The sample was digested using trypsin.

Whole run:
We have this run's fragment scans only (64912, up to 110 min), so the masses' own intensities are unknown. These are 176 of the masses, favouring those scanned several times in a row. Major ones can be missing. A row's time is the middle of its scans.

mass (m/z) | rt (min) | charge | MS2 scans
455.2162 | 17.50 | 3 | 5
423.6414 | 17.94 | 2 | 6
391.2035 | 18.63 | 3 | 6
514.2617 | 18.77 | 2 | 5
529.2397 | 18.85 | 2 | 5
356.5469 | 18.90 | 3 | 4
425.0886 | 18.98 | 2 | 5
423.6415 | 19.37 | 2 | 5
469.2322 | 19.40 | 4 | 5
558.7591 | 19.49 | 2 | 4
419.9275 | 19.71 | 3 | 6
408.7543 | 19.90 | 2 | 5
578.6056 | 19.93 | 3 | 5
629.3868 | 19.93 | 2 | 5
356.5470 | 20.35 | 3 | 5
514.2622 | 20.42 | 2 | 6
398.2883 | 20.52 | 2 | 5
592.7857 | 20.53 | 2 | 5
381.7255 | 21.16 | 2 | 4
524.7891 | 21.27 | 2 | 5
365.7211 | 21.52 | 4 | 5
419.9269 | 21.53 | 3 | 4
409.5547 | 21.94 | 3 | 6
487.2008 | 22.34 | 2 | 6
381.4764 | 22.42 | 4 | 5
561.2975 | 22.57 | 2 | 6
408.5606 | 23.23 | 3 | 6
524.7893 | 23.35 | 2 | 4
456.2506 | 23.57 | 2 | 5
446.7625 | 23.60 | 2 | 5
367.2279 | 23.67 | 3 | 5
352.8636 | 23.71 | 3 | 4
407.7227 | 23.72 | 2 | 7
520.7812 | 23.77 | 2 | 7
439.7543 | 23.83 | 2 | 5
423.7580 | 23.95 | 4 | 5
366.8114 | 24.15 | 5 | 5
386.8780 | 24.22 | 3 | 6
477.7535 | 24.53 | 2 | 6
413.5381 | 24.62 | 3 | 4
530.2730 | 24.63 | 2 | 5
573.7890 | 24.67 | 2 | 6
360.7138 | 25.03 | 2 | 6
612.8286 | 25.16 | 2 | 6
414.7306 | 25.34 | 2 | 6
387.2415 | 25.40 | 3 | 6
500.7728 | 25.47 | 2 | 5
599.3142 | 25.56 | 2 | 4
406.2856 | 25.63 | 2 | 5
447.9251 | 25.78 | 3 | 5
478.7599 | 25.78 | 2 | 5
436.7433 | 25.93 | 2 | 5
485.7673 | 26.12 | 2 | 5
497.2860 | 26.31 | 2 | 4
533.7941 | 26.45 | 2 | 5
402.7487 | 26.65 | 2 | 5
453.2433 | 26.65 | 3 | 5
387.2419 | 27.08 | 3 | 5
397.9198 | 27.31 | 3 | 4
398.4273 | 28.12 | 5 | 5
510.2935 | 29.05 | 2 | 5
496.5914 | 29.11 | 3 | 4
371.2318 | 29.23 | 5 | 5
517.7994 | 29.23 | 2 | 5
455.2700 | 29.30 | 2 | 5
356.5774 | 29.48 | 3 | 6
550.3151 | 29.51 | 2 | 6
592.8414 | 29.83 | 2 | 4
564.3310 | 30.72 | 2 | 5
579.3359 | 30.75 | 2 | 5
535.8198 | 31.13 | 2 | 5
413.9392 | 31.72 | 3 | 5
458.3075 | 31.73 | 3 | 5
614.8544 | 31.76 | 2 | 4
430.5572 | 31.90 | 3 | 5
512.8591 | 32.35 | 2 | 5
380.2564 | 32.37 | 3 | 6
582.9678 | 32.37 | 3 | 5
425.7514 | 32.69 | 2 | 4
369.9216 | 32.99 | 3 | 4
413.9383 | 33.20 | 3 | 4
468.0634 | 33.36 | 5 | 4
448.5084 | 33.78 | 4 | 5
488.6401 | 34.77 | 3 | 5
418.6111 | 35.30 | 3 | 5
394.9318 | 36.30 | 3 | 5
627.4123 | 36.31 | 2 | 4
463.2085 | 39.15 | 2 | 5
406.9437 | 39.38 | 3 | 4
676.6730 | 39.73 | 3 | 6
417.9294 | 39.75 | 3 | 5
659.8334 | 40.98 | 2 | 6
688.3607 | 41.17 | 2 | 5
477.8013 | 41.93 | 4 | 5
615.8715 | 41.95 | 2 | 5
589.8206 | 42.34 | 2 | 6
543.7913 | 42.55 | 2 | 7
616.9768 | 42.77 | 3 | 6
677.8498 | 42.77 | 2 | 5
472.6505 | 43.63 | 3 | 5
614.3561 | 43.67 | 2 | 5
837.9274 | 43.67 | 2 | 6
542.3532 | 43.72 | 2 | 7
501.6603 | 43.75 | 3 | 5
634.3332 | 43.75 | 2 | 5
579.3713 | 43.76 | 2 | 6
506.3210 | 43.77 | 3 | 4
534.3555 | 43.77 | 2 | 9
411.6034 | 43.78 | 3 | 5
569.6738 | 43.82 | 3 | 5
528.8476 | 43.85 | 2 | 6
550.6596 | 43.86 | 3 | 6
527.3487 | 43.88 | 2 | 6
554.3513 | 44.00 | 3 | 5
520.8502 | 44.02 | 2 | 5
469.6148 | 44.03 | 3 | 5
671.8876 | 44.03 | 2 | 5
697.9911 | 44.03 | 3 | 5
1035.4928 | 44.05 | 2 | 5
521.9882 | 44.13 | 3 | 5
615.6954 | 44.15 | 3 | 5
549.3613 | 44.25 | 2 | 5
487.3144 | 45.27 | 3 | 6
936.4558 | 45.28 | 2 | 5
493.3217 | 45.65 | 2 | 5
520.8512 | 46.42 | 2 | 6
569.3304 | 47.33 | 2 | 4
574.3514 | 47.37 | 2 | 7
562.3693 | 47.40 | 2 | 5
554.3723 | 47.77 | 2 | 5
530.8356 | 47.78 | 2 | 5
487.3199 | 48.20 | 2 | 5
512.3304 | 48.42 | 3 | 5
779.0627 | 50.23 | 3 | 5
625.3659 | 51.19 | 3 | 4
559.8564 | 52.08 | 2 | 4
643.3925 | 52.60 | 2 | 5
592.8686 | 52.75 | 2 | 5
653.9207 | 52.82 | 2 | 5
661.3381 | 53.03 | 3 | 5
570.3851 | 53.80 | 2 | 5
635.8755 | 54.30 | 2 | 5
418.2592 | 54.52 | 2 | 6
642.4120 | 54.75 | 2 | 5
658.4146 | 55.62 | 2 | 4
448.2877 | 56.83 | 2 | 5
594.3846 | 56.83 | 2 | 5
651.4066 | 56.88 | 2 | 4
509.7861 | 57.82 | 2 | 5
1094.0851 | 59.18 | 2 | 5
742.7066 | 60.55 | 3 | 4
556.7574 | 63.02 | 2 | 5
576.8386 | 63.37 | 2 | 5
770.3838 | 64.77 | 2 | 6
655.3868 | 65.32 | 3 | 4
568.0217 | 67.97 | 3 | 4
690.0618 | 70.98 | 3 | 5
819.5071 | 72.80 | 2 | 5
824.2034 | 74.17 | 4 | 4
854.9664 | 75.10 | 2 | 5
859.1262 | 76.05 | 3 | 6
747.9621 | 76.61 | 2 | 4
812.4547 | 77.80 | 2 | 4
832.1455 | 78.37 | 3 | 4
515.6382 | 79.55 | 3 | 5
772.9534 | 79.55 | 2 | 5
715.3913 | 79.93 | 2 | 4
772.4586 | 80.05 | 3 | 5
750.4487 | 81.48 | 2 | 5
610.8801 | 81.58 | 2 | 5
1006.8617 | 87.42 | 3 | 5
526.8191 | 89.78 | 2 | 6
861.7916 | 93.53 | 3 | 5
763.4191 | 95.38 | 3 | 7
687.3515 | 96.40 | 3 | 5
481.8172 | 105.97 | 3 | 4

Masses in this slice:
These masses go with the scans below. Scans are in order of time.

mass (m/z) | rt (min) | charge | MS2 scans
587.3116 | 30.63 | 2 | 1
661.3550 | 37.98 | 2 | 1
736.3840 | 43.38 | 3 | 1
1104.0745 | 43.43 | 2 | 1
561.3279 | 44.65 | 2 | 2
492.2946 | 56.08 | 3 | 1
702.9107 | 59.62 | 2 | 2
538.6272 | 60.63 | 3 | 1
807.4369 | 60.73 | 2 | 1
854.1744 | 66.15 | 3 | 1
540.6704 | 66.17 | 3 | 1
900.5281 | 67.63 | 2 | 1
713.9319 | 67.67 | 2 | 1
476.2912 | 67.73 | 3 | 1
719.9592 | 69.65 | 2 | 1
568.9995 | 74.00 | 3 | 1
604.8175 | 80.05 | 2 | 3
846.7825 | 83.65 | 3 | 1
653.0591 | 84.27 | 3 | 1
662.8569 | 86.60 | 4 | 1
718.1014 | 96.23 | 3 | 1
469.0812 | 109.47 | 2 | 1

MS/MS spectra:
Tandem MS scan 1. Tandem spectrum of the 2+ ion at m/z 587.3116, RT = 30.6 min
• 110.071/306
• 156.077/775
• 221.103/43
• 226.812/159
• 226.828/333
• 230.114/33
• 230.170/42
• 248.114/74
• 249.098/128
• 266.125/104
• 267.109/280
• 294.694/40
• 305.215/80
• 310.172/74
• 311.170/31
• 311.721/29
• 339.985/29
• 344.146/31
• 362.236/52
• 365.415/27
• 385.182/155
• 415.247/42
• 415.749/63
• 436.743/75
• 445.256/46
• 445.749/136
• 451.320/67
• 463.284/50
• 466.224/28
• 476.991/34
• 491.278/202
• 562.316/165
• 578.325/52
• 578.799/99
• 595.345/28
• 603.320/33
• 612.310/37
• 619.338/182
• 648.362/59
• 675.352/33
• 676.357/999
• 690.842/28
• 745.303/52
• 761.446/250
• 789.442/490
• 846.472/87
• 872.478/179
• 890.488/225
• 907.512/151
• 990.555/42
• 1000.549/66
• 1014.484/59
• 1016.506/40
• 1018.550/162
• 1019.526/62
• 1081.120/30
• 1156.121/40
Labelled peaks: 156.08 y1; 385.18 y3; 612.31 y6; 362.24 b1; 491.28 b2; 562.32 b3; 619.34 b4; 676.36 b5; 789.44 b6; 890.49 b7; 1018.55 b8; 266.13 y2-H2O; 267.11 y2-NH3; 872.48 b7-H2O; 463.28 a2; 648.36 a5; 761.45 a6; 990.56 a8; 578.80 parent-NH3^2; 230.11 int TQ; 110.07 H immonium; 305.22 intact tag
Likeliest peptide: [+304.2071]-GEAGGITQH (very high)

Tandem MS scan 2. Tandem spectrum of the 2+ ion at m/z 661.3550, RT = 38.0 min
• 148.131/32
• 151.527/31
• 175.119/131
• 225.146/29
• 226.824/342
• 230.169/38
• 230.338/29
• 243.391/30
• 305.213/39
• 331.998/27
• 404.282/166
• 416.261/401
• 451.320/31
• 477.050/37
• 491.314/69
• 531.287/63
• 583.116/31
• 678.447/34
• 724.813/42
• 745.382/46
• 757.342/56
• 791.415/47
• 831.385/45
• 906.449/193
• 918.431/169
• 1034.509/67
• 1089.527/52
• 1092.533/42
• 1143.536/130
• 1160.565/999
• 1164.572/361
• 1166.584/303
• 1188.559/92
Labelled peaks: 175.12 y1; 416.26 y3; 531.29 y4; 831.39 y7; 918.43 y8; 404.28 b1; 491.31 b2; 791.42 b5; 906.45 b6; 1034.51 b7; 757.34 y6-NH3; 305.21 intact tag
Likeliest peptide: [+304.2071]-VSGNEDQLR (very high)

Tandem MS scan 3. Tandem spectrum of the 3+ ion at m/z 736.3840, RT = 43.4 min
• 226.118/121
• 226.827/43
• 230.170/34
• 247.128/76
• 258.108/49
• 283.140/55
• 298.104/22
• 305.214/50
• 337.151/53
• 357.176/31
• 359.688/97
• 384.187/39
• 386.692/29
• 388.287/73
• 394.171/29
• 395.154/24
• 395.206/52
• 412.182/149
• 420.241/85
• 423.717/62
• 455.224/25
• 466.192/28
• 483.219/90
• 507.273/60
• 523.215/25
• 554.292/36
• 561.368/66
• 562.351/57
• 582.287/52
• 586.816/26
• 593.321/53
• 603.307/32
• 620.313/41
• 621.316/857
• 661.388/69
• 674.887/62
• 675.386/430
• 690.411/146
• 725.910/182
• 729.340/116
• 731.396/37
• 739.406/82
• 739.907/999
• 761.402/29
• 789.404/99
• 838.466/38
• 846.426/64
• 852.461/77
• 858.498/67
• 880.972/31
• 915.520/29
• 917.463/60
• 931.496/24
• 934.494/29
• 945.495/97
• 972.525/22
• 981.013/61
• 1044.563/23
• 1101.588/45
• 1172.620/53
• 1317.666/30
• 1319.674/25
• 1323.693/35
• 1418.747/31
Labelled peaks: 247.13 y2; 729.34 y7; 1418.75 y11; 420.24 b1; 507.27 b2; 621.32 b3; 789.40 b5; 846.43 b6; 917.46 b7; 675.39 b8^2; 739.91 b9^2; 852.46 b11^2; 880.97 b12^2; 945.50 b13^2; 981.01 b14^2; 603.31 b3-H2O; 731.40 b9-NH3^2; 593.32 a3; 226.12 int PQ; 258.11 int GEA; 283.14 int NPA; 357.18 int GEAV; 412.18 int EPQG; 483.22 int PQGEA; 561.37 int GAK[+304.2071]; 562.35 int K[+304.2071]E; 582.29 int PQGEAV; 690.41 int GAK[+304.2071]E; 858.50 int PAGAK[+304.2071]E; 305.21 intact tag
Likeliest peptide: [+304.2071]-DSNPAGAK[+304.2071]EPQGEAVE (very high)

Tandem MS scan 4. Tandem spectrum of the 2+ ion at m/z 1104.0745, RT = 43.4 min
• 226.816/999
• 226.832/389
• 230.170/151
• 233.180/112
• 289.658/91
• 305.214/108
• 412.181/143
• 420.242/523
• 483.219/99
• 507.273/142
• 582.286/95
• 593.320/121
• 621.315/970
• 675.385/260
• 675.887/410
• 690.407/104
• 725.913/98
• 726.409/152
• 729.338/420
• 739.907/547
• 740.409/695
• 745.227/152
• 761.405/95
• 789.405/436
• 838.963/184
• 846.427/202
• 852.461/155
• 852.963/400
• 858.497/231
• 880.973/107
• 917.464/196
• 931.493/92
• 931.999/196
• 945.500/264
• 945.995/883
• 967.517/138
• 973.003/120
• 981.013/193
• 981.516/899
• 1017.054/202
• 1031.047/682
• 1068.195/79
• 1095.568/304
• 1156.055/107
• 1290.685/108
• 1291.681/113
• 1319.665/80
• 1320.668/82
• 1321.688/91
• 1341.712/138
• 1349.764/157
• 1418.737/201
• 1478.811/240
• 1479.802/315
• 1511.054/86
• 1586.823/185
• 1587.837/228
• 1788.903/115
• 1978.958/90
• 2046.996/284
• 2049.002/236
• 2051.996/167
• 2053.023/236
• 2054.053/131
Same neutral mass as scan 3, at another charge and at about the same time. Recurring here: that scan's b8^2, b9^2, b11^2, b12^2, b13^2, b14^2, y7 and y11.
Labelled peaks: 729.34 y7; 1290.69 y9; 1418.74 y11; 1586.82 y13; 420.24 b1; 507.27 b2; 621.32 b3; 789.41 b5; 846.43 b6; 917.46 b7; 1349.76 b8; 675.39 b8^2; 1478.81 b9; 739.91 b9^2; 852.46 b11^2; 880.97 b12^2; 945.50 b13^2; 981.01 b14^2; 593.32 a3; 761.41 a5; 1095.57 parent-NH3^2; 412.18 int EPQG; 483.22 int PQGEA; 582.29 int PQGEAV; 690.41 int GAK[+304.2071]E; 858.50 int PAGAK[+304.2071]E; 305.21 intact tag; 675.89 b8^2 iso1; 740.41 b9^2 iso1; 1291.68 y9 iso1; 1479.80 b9 iso1; 1587.84 y13 iso1
Likeliest peptide: [+304.2071]-DSNPAGAK[+304.2071]EPQGEAVE (very high)

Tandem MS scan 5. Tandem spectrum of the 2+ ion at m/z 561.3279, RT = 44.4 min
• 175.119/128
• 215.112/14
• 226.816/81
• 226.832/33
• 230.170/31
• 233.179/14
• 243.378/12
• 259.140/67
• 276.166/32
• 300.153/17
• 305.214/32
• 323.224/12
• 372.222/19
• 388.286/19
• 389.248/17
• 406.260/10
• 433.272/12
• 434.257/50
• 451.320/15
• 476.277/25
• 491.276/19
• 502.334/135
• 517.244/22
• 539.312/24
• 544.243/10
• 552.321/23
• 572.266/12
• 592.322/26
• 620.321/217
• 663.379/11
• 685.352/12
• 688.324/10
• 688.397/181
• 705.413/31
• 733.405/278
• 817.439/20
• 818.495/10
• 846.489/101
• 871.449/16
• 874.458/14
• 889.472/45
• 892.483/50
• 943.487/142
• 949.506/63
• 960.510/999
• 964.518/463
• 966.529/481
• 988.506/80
Labelled peaks: 175.12 y1; 276.17 y2; 389.25 y3; 502.33 y4; 688.40 y6; 434.26 b1; 491.28 b2; 620.32 b3; 733.41 b4; 846.49 b5; 259.14 y2-NH3; 372.22 y3-NH3; 406.26 a1; 592.32 a3; 705.41 a4; 818.50 a5; 552.32 parent-H2O^2; 300.15 int GEL; 305.21 intact tag
Likeliest peptide: [+304.2071]-EGELITR (very high)

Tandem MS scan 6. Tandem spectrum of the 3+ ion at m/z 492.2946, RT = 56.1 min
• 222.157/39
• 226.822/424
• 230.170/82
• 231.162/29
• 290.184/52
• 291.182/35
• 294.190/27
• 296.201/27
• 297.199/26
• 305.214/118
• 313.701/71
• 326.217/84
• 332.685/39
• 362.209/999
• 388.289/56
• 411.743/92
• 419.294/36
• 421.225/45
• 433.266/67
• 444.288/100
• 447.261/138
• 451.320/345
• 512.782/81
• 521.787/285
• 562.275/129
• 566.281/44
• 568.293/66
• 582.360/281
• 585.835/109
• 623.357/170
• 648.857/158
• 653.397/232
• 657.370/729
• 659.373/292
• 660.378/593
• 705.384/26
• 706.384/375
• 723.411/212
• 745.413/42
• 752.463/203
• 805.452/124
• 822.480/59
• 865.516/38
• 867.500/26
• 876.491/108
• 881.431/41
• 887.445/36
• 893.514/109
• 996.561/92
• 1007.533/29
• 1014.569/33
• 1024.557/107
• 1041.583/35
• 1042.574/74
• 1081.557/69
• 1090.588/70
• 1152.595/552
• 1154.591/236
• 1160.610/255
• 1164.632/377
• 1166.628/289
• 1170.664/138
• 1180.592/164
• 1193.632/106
Labelled peaks: 451.32 y1; 582.36 y2; 653.40 y3; 752.46 y4; 867.50 y5; 1014.57 y6; 231.16 b1^2; 723.41 b3; 362.21 b3^2; 822.48 b4; 411.74 b4^2; 893.51 b5; 447.26 b5^2; 1024.56 b6; 512.78 b6^2; 706.38 b3-NH3; 805.45 b4-NH3; 876.49 b5-NH3; 1007.53 b6-NH3; 865.52 a5; 996.56 a6; 305.21 intact tag
Likeliest peptide: [+304.2071]-RFDVAMK[+304.2071] (very high)

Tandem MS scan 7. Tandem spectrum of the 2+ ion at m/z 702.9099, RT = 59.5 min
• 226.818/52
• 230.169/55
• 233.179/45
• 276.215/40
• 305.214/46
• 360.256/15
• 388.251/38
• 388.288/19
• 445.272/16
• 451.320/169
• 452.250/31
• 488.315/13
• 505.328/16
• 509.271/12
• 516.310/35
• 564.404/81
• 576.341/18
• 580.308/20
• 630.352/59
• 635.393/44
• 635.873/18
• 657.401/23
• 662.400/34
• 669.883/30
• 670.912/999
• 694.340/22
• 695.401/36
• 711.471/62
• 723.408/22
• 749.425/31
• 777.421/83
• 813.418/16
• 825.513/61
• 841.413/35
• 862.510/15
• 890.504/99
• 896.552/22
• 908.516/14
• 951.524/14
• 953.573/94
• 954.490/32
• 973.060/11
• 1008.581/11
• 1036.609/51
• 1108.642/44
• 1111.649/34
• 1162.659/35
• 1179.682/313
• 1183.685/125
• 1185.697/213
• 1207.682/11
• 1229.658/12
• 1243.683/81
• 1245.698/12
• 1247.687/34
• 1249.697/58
Labelled peaks: 451.32 y1; 564.40 y2; 711.47 y3; 825.51 y4; 896.55 y5; 953.57 y6; 452.25 b1; 509.27 b2; 580.31 b3; 841.41 b5; 445.27 b2-CH4SO; 516.31 b3-CH4SO; 630.35 b4-CH4SO; 777.42 b5-CH4SO; 890.50 b6-CH4SO; 813.42 a5; 670.91 parent-CH4SO^2; 305.21 intact tag
Likeliest peptide: [+304.2071]-M[+15.9949]GANFLK[+304.2071] (very high)

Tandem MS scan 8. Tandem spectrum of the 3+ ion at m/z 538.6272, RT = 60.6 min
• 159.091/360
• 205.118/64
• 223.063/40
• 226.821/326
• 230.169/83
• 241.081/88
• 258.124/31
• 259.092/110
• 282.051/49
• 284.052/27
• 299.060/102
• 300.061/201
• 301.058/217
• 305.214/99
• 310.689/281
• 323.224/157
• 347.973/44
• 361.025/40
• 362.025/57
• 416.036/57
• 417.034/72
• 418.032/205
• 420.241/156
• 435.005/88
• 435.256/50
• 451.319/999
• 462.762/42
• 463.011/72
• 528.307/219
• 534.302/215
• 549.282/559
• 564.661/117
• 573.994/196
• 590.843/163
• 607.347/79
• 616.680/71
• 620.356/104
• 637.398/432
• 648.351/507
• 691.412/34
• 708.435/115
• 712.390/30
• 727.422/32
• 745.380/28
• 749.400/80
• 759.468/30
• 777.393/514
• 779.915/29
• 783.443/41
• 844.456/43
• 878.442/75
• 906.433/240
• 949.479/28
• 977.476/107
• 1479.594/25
Labelled peaks: 451.32 y1; 637.40 y2; 708.44 y3; 420.24 b1; 549.28 b2; 648.35 b3; 777.39 b4; 906.43 b5; 977.48 b6; 310.69 y2-NH3^2; 691.41 y3-NH3; 620.36 a3; 749.40 a4; 878.44 a5; 949.48 a6; 241.08 int EE-H2O; 258.12 int AW; 259.09 int EE; 159.09 W immonium; 305.21 intact tag
Likeliest peptide: [+304.2071]-DEVEEAWK[+304.2071] (very high)

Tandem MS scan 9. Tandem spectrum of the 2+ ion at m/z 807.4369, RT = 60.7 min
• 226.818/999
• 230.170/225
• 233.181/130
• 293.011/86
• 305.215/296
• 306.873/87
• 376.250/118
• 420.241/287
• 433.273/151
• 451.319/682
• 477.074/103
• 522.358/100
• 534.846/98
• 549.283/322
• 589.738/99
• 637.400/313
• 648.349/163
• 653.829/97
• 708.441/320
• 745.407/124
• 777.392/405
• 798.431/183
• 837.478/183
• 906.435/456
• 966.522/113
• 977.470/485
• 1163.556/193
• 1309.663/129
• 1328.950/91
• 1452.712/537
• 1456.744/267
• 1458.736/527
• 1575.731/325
The same neutral mass as scan 8, in a different charge state and at about the same time. Recurring here: that scan's b2, b3, b4, b5, b6, y1, y2 and y3.
Labelled peaks: 451.32 y1; 637.40 y2; 708.44 y3; 837.48 y4; 966.52 y5; 420.24 b1; 549.28 b2; 648.35 b3; 777.39 b4; 906.44 b5; 977.47 b6; 1163.56 b7; 798.43 parent-H2O^2; 305.22 intact tag
Likeliest peptide: [+304.2071]-DEVEEAWK[+304.2071] (very high)

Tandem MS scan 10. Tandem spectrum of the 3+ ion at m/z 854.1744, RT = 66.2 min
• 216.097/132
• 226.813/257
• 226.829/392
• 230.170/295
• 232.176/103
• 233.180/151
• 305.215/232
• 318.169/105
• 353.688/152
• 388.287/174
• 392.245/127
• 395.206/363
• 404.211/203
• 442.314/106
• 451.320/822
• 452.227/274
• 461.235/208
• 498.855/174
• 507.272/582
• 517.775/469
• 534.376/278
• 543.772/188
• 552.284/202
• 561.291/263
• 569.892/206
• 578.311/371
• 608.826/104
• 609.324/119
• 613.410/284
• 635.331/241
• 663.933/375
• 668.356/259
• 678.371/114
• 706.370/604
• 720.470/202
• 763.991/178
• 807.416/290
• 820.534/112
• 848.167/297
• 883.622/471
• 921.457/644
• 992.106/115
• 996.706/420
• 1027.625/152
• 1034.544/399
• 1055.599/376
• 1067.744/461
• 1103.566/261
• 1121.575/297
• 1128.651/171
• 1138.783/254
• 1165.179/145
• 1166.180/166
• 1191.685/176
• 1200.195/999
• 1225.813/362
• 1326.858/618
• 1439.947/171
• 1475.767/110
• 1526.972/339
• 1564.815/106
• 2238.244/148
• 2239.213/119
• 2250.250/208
Labelled peaks: 451.32 y1; 883.62 y2; 442.31 y2^2; 996.71 y3; 498.86 y3^2; 1067.74 y4; 534.38 y4^2; 1138.78 y5; 569.89 y5^2; 1225.81 y6; 613.41 y6^2; 1326.86 y7; 663.93 y7^2; 1439.95 y8; 720.47 y8^2; 1526.97 y9; 763.99 y9^2; 820.53 y10^2; 992.11 y14^2; 1027.63 y15^2; 392.25 b1; 507.27 b2; 578.31 b3; 635.33 b4; 706.37 b5; 807.42 b6; 921.46 b7; 1034.54 b8; 1121.58 b9; 1564.82 b14; 1055.60 b16^2; 1103.57 b9-H2O; 1475.77 b13-H2O; 678.37 a5; 848.17 parent-H2O^3; 216.10 int TN; 305.22 intact tag
Likeliest peptide: [+304.2071]-SDAGATNLSITSAALK[+304.2071]K[+304.2071] (very high)

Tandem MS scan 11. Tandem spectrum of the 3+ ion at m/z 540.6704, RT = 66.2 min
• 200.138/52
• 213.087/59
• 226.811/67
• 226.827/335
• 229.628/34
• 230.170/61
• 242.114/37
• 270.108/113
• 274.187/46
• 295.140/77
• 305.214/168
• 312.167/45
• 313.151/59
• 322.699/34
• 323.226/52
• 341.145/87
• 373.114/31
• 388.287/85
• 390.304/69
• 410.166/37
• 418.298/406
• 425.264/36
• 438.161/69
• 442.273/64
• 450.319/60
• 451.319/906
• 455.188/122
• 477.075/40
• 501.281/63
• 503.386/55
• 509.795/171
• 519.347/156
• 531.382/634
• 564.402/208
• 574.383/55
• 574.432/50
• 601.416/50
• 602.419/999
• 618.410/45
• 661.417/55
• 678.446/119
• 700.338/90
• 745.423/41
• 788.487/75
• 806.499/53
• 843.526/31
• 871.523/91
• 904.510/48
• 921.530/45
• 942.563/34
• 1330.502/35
Labelled peaks: 451.32 y1; 564.40 y2; 678.45 y3; 806.50 y5; 921.53 y6; 509.80 y7^2; 418.30 b1; 531.38 b2; 602.42 b3; 871.52 b6; 942.56 b7; 661.42 y3-NH3; 904.51 y6-NH3; 501.28 y7-NH3^2; 390.30 a1; 503.39 a2; 843.53 a6; 213.09 int PN[+0.9840]; 270.11 int PN[+0.9840]G; 341.15 int APN[+0.9840]G; 455.19 int PN[+0.9840]GAN; 305.21 intact tag
Likeliest peptide: [+304.2071]-LIAPN[+0.9840]GANIK[+304.2071] (very high)

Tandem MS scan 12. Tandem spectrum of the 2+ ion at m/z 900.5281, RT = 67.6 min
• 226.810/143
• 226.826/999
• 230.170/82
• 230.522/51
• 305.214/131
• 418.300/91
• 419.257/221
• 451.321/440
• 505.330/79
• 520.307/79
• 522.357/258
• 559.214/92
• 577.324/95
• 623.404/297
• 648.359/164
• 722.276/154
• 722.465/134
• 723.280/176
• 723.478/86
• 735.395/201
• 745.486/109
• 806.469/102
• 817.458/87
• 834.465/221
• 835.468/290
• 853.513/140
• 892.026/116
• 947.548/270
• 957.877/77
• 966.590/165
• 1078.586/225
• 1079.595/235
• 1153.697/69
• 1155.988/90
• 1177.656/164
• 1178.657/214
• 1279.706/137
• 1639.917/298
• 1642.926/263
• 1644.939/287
Labelled peaks: 451.32 y1; 522.36 y2; 623.40 y3; 722.47 y4; 853.51 y5; 966.59 y6; 419.26 b1; 520.31 b2; 577.32 b3; 648.36 b4; 735.40 b5; 834.47 b6; 947.55 b7; 1078.59 b8; 1177.66 b9; 505.33 y2-NH3; 806.47 a6; 892.03 parent-NH3^2; 305.21 intact tag; 1079.60 b8 iso1; 1178.66 b9 iso1
Likeliest peptide: [+304.2071]-NTGASVLMVTAK[+304.2071] (very high)

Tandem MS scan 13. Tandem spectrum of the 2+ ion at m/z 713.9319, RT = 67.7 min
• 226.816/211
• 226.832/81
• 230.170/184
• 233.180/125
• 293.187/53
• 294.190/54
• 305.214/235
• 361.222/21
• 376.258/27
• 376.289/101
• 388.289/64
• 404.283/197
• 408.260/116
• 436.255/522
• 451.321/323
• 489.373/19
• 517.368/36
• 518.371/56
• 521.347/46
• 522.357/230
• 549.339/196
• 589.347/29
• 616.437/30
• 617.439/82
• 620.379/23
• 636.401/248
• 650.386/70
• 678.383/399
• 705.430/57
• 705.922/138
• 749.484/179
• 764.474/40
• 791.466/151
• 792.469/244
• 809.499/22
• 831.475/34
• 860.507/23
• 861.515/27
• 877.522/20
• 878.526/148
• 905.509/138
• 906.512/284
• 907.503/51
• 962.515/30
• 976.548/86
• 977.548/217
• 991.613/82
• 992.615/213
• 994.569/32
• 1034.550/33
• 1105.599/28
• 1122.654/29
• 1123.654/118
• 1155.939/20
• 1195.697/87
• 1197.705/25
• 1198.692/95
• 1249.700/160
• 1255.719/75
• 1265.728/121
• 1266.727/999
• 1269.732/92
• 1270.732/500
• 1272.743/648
Labelled peaks: 451.32 y1; 522.36 y2; 636.40 y3; 749.48 y4; 878.53 y5; 991.61 y6; 436.26 b1; 549.34 b2; 678.38 b3; 791.47 b4; 905.51 b5; 976.55 b6; 408.26 a1; 521.35 a2; 650.39 a3; 305.21 intact tag
Likeliest peptide: [+304.2071]-MLELNAK[+304.2071] (very high)

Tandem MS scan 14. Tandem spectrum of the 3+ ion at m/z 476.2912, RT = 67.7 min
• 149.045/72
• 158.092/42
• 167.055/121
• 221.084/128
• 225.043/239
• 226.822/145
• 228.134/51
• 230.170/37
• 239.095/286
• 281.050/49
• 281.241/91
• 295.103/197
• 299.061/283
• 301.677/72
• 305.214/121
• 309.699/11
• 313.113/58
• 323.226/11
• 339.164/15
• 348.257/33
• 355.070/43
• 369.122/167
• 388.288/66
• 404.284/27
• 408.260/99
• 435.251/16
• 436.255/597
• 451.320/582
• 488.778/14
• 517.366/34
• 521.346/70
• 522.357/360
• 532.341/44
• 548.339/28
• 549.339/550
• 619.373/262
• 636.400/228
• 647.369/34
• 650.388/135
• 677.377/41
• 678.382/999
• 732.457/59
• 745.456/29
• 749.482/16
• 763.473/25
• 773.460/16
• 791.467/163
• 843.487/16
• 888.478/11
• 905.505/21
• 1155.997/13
Same neutral mass as scan 13, in a different charge state and at about the same time. Recurring here: scan 13's b2, b3, b4, b5, y1, y2, y3 and y4.
Labelled peaks: 451.32 y1; 522.36 y2; 636.40 y3; 749.48 y4; 436.26 b1; 549.34 b2; 678.38 b3; 791.47 b4; 905.51 b5; 619.37 y3-NH3; 732.46 y4-NH3; 773.46 b4-H2O; 888.48 b5-NH3; 408.26 a1; 521.35 a2; 650.39 a3; 763.47 a4; 228.13 int LN; 305.21 intact tag
Likeliest peptide: [+304.2071]-MLELNAK[+304.2071] (very high)

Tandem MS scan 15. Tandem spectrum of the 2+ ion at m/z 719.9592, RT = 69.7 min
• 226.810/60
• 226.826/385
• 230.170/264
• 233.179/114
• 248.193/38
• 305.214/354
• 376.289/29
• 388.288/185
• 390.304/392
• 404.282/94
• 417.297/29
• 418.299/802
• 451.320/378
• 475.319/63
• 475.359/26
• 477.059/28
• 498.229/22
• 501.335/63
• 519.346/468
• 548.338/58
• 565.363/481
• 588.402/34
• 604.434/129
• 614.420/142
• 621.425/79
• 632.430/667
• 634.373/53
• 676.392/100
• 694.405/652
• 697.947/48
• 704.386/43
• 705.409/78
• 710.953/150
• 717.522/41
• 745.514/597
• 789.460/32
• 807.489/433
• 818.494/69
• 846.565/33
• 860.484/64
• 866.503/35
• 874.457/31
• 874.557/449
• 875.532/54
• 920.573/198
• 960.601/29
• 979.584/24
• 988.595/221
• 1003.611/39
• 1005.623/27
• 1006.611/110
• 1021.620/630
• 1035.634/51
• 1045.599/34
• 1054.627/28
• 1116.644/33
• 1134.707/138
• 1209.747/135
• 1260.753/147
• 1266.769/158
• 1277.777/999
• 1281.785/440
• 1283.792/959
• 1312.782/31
Labelled peaks: 451.32 y1; 565.36 y2; 694.41 y3; 807.49 y4; 920.57 y5; 1021.62 y6; 418.30 b1; 519.35 b2; 632.43 b3; 745.51 b4; 874.56 b5; 988.60 b6; 548.34 y2-NH3; 676.39 y3-H2O; 1003.61 y6-H2O; 501.34 b2-H2O; 614.42 b3-H2O; 390.30 a1; 604.43 a3; 717.52 a4; 846.57 a5; 960.60 a6; 710.95 parent-H2O^2; 305.21 intact tag
Likeliest peptide: [+304.2071]-ITLIENK[+304.2071] (very high)

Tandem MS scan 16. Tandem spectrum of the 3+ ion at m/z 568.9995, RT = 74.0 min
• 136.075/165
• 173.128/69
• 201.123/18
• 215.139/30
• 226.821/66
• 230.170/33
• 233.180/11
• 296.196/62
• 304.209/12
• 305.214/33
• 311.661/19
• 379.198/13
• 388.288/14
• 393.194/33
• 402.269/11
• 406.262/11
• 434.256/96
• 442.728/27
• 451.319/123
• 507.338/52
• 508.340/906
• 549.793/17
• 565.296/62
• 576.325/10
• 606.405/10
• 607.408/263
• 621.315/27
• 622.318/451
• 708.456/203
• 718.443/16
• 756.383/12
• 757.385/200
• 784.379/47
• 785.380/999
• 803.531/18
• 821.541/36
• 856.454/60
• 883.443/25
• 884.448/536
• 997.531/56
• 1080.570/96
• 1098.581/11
Labelled peaks: 451.32 y1; 508.34 y2; 607.41 y3; 304.21 y3^2; 708.46 y4; 821.54 y5; 434.26 b1; 565.30 b2; 622.32 b3; 785.38 b4; 884.45 b5; 997.53 b6; 1098.58 b7; 803.53 y5-H2O; 402.27 y5-H2O^2; 1080.57 b7-H2O; 406.26 a1; 757.39 a4; 856.45 a5; 173.13 int TV-CO; 201.12 int TV; 215.14 int LT; 136.08 Y immonium; 305.21 intact tag
Likeliest peptide: [+304.2071]-EMGYVLTVGK[+304.2071] (very high)

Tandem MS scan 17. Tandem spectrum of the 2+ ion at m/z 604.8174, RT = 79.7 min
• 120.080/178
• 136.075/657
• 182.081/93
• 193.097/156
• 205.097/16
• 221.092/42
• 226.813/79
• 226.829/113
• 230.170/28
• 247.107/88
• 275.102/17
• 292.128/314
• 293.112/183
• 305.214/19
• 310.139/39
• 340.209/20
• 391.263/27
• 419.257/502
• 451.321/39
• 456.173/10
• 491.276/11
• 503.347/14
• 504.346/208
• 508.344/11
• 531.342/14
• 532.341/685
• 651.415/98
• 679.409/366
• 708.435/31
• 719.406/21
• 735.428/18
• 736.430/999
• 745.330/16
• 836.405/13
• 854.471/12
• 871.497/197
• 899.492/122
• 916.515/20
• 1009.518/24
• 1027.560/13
Labelled peaks: 182.08 y1; 310.14 y2; 419.26 b1; 532.34 b2; 679.41 b3; 736.43 b4; 899.49 b5; 1027.56 b6; 292.13 y2-H2O; 293.11 y2-NH3; 456.17 y3-NH3; 719.41 b4-NH3; 391.26 a1; 504.35 a2; 651.42 a3; 708.44 a4; 871.50 a5; 193.10 int GY-CO; 205.10 int FG; 221.09 int GY; 120.08 F immonium; 136.08 Y immonium; 305.21 intact tag
Likeliest peptide: [+304.2071]-NIFGYQY (very high)

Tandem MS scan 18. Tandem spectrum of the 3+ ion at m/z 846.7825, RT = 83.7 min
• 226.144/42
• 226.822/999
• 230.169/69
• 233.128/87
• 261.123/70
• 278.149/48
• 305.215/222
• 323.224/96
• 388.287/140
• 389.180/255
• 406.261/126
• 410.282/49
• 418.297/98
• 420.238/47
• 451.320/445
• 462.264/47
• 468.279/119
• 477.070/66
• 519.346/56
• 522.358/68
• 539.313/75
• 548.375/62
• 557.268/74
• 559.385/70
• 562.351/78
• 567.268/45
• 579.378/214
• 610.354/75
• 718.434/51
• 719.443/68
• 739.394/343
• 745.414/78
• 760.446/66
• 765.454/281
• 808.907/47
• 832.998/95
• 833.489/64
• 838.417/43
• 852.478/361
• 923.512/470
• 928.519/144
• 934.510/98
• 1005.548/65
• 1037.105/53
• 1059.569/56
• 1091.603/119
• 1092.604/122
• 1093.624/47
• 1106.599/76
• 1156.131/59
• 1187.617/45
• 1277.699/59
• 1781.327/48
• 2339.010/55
Labelled peaks: 451.32 y1; 579.38 y2; 765.45 y3; 928.52 y4; 1059.57 y5; 1187.62 y6; 468.28 b1; 539.31 b2; 610.35 b3; 739.39 b4; 852.48 b5; 923.51 b6; 1091.60 b8; 562.35 y2-NH3; 233.13 int PY-CO; 261.12 int PY; 389.18 int PYQ; 557.27 int PAPYQ; 305.22 intact tag; 1092.60 b8 iso1
Likeliest peptide: [+304.2071]-YAAELAPAPYQMYWQK[+304.2071] (very high)

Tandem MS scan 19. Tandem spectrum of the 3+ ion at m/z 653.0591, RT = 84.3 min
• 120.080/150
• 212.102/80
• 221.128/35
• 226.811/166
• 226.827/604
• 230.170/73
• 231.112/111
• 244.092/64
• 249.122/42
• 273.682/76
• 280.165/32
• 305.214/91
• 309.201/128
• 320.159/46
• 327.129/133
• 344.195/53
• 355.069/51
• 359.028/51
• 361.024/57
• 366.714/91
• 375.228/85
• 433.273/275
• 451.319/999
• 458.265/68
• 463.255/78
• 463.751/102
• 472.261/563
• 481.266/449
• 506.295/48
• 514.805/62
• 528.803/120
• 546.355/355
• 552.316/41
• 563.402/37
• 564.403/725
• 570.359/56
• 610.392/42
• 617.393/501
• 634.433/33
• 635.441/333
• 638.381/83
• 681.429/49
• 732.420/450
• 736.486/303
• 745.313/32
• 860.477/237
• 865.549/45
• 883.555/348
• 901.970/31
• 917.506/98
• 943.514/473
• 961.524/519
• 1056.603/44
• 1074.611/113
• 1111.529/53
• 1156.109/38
Labelled peaks: 451.32 y1; 564.40 y2; 635.44 y3; 736.49 y4; 883.56 y5; 433.27 b1; 546.36 b2; 617.39 b3; 732.42 b4; 860.48 b5; 961.52 b6; 1074.61 b7; 865.55 y5-H2O; 943.51 b6-H2O; 1056.60 b7-H2O; 221.13 int FT-CO; 231.11 int FT-H2O; 244.09 int DQ; 249.12 int FT; 320.16 int FTA; 463.26 int TIFT; 120.08 F immonium; 305.21 intact tag
Likeliest peptide: [+304.2071]-QLADQTIFTALK[+304.2071] (very high)

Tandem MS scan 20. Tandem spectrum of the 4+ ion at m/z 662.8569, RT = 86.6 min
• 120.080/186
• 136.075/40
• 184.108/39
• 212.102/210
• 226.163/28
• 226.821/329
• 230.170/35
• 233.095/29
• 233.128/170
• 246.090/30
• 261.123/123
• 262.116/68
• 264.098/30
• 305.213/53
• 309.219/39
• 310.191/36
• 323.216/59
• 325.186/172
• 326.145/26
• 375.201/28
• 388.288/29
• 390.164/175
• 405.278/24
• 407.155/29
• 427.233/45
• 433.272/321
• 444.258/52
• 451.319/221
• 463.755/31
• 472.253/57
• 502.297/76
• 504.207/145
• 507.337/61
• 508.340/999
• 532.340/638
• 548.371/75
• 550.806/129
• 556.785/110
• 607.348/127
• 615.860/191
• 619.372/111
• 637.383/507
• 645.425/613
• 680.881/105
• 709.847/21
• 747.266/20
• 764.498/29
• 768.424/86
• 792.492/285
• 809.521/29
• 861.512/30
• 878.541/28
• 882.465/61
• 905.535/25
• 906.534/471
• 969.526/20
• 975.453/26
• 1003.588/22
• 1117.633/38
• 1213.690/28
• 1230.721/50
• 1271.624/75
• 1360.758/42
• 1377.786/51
Labelled peaks: 451.32 y1; 226.16 y1^2; 508.34 y2; 637.38 y3; 768.42 y4; 882.47 y5; 1271.62 y8; 709.85 y9^2; 433.27 b1; 532.34 b2; 645.43 b3; 792.49 b4; 906.53 b5; 1003.59 b6; 1117.63 b7; 1230.72 b8; 1377.79 b9; 619.37 y3-H2O; 310.19 y3-H2O^2; 1213.69 b8-NH3; 1360.76 b9-NH3; 405.28 a1; 764.50 a4; 878.54 a5; 184.11 int NP-CO; 212.10 int NP; 233.13 int PY-CO; 246.09 int NM; 261.12 int PY; 262.12 int FN; 325.19 int PNL; 326.15 int NPN; 375.20 int IFN; 390.16 int PYE; 407.16 int YEN; 472.25 int IFNP; 504.21 int PYEN; 120.08 F immonium; 136.08 Y immonium; 305.21 intact tag
Likeliest peptide: [+304.2071]-QVIFNPNLFPYENMEGK[+304.2071] (very high)

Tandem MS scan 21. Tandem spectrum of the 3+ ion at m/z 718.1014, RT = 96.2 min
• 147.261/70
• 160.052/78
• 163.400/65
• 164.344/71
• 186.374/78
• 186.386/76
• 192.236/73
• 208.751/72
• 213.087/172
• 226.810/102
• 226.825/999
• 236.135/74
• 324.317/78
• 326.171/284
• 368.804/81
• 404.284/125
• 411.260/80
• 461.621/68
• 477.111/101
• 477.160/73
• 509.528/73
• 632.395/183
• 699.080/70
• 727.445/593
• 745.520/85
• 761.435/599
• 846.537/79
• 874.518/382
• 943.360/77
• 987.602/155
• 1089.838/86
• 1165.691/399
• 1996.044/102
Labelled peaks: 727.45 y7; 1165.69 y11; 404.28 b1; 632.40 b3; 761.44 b4; 874.52 b5; 987.60 b6; 213.09 int PD; 326.17 int IPD
Likeliest peptide: [+304.2071]-VVEELIPDLLPLGSVVR (high)

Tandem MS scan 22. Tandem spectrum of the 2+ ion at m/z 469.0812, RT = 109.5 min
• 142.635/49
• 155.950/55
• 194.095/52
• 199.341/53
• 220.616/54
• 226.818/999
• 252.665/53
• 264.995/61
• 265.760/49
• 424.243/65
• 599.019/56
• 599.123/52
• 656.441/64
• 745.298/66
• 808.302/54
Labelled peaks: -
Likeliest peptide: no reliable match

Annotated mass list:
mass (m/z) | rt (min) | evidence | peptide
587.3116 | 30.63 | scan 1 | [+304.2071]-GEAGGITQH
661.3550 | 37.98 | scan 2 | [+304.2071]-VSGNEDQLR
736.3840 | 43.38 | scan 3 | [+304.2071]-DSNPAGAK[+304.2071]EPQGEAVE
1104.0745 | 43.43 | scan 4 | [+304.2071]-DSNPAGAK[+304.2071]EPQGEAVE
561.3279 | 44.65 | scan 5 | [+304.2071]-EGELITR
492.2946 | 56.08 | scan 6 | [+304.2071]-RFDVAMK[+304.2071]
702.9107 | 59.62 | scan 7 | [+304.2071]-M[+15.9949]GANFLK[+304.2071]
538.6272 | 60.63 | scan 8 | [+304.2071]-DEVEEAWK[+304.2071]
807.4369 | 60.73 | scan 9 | [+304.2071]-DEVEEAWK[+304.2071]
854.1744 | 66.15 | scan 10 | [+304.2071]-SDAGATNLSITSAALK[+304.2071]K[+304.2071]
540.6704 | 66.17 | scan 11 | [+304.2071]-LIAPN[+0.9840]GANIK[+304.2071]
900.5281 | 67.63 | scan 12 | [+304.2071]-NTGASVLMVTAK[+304.2071]
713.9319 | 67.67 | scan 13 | [+304.2071]-MLELNAK[+304.2071]
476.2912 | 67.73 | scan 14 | [+304.2071]-MLELNAK[+304.2071]
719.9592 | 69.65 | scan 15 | [+304.2071]-ITLIENK[+304.2071]
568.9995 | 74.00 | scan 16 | [+304.2071]-EMGYVLTVGK[+304.2071]
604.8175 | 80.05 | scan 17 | [+304.2071]-NIFGYQY
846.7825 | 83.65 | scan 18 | [+304.2071]-YAAELAPAPYQMYWQK[+304.2071]
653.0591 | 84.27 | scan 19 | [+304.2071]-QLADQTIFTALK[+304.2071]
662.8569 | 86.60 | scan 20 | [+304.2071]-QVIFNPNLFPYENMEGK[+304.2071]
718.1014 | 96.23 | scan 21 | [+304.2071]-VVEELIPDLLPLGSVVR
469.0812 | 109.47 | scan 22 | no label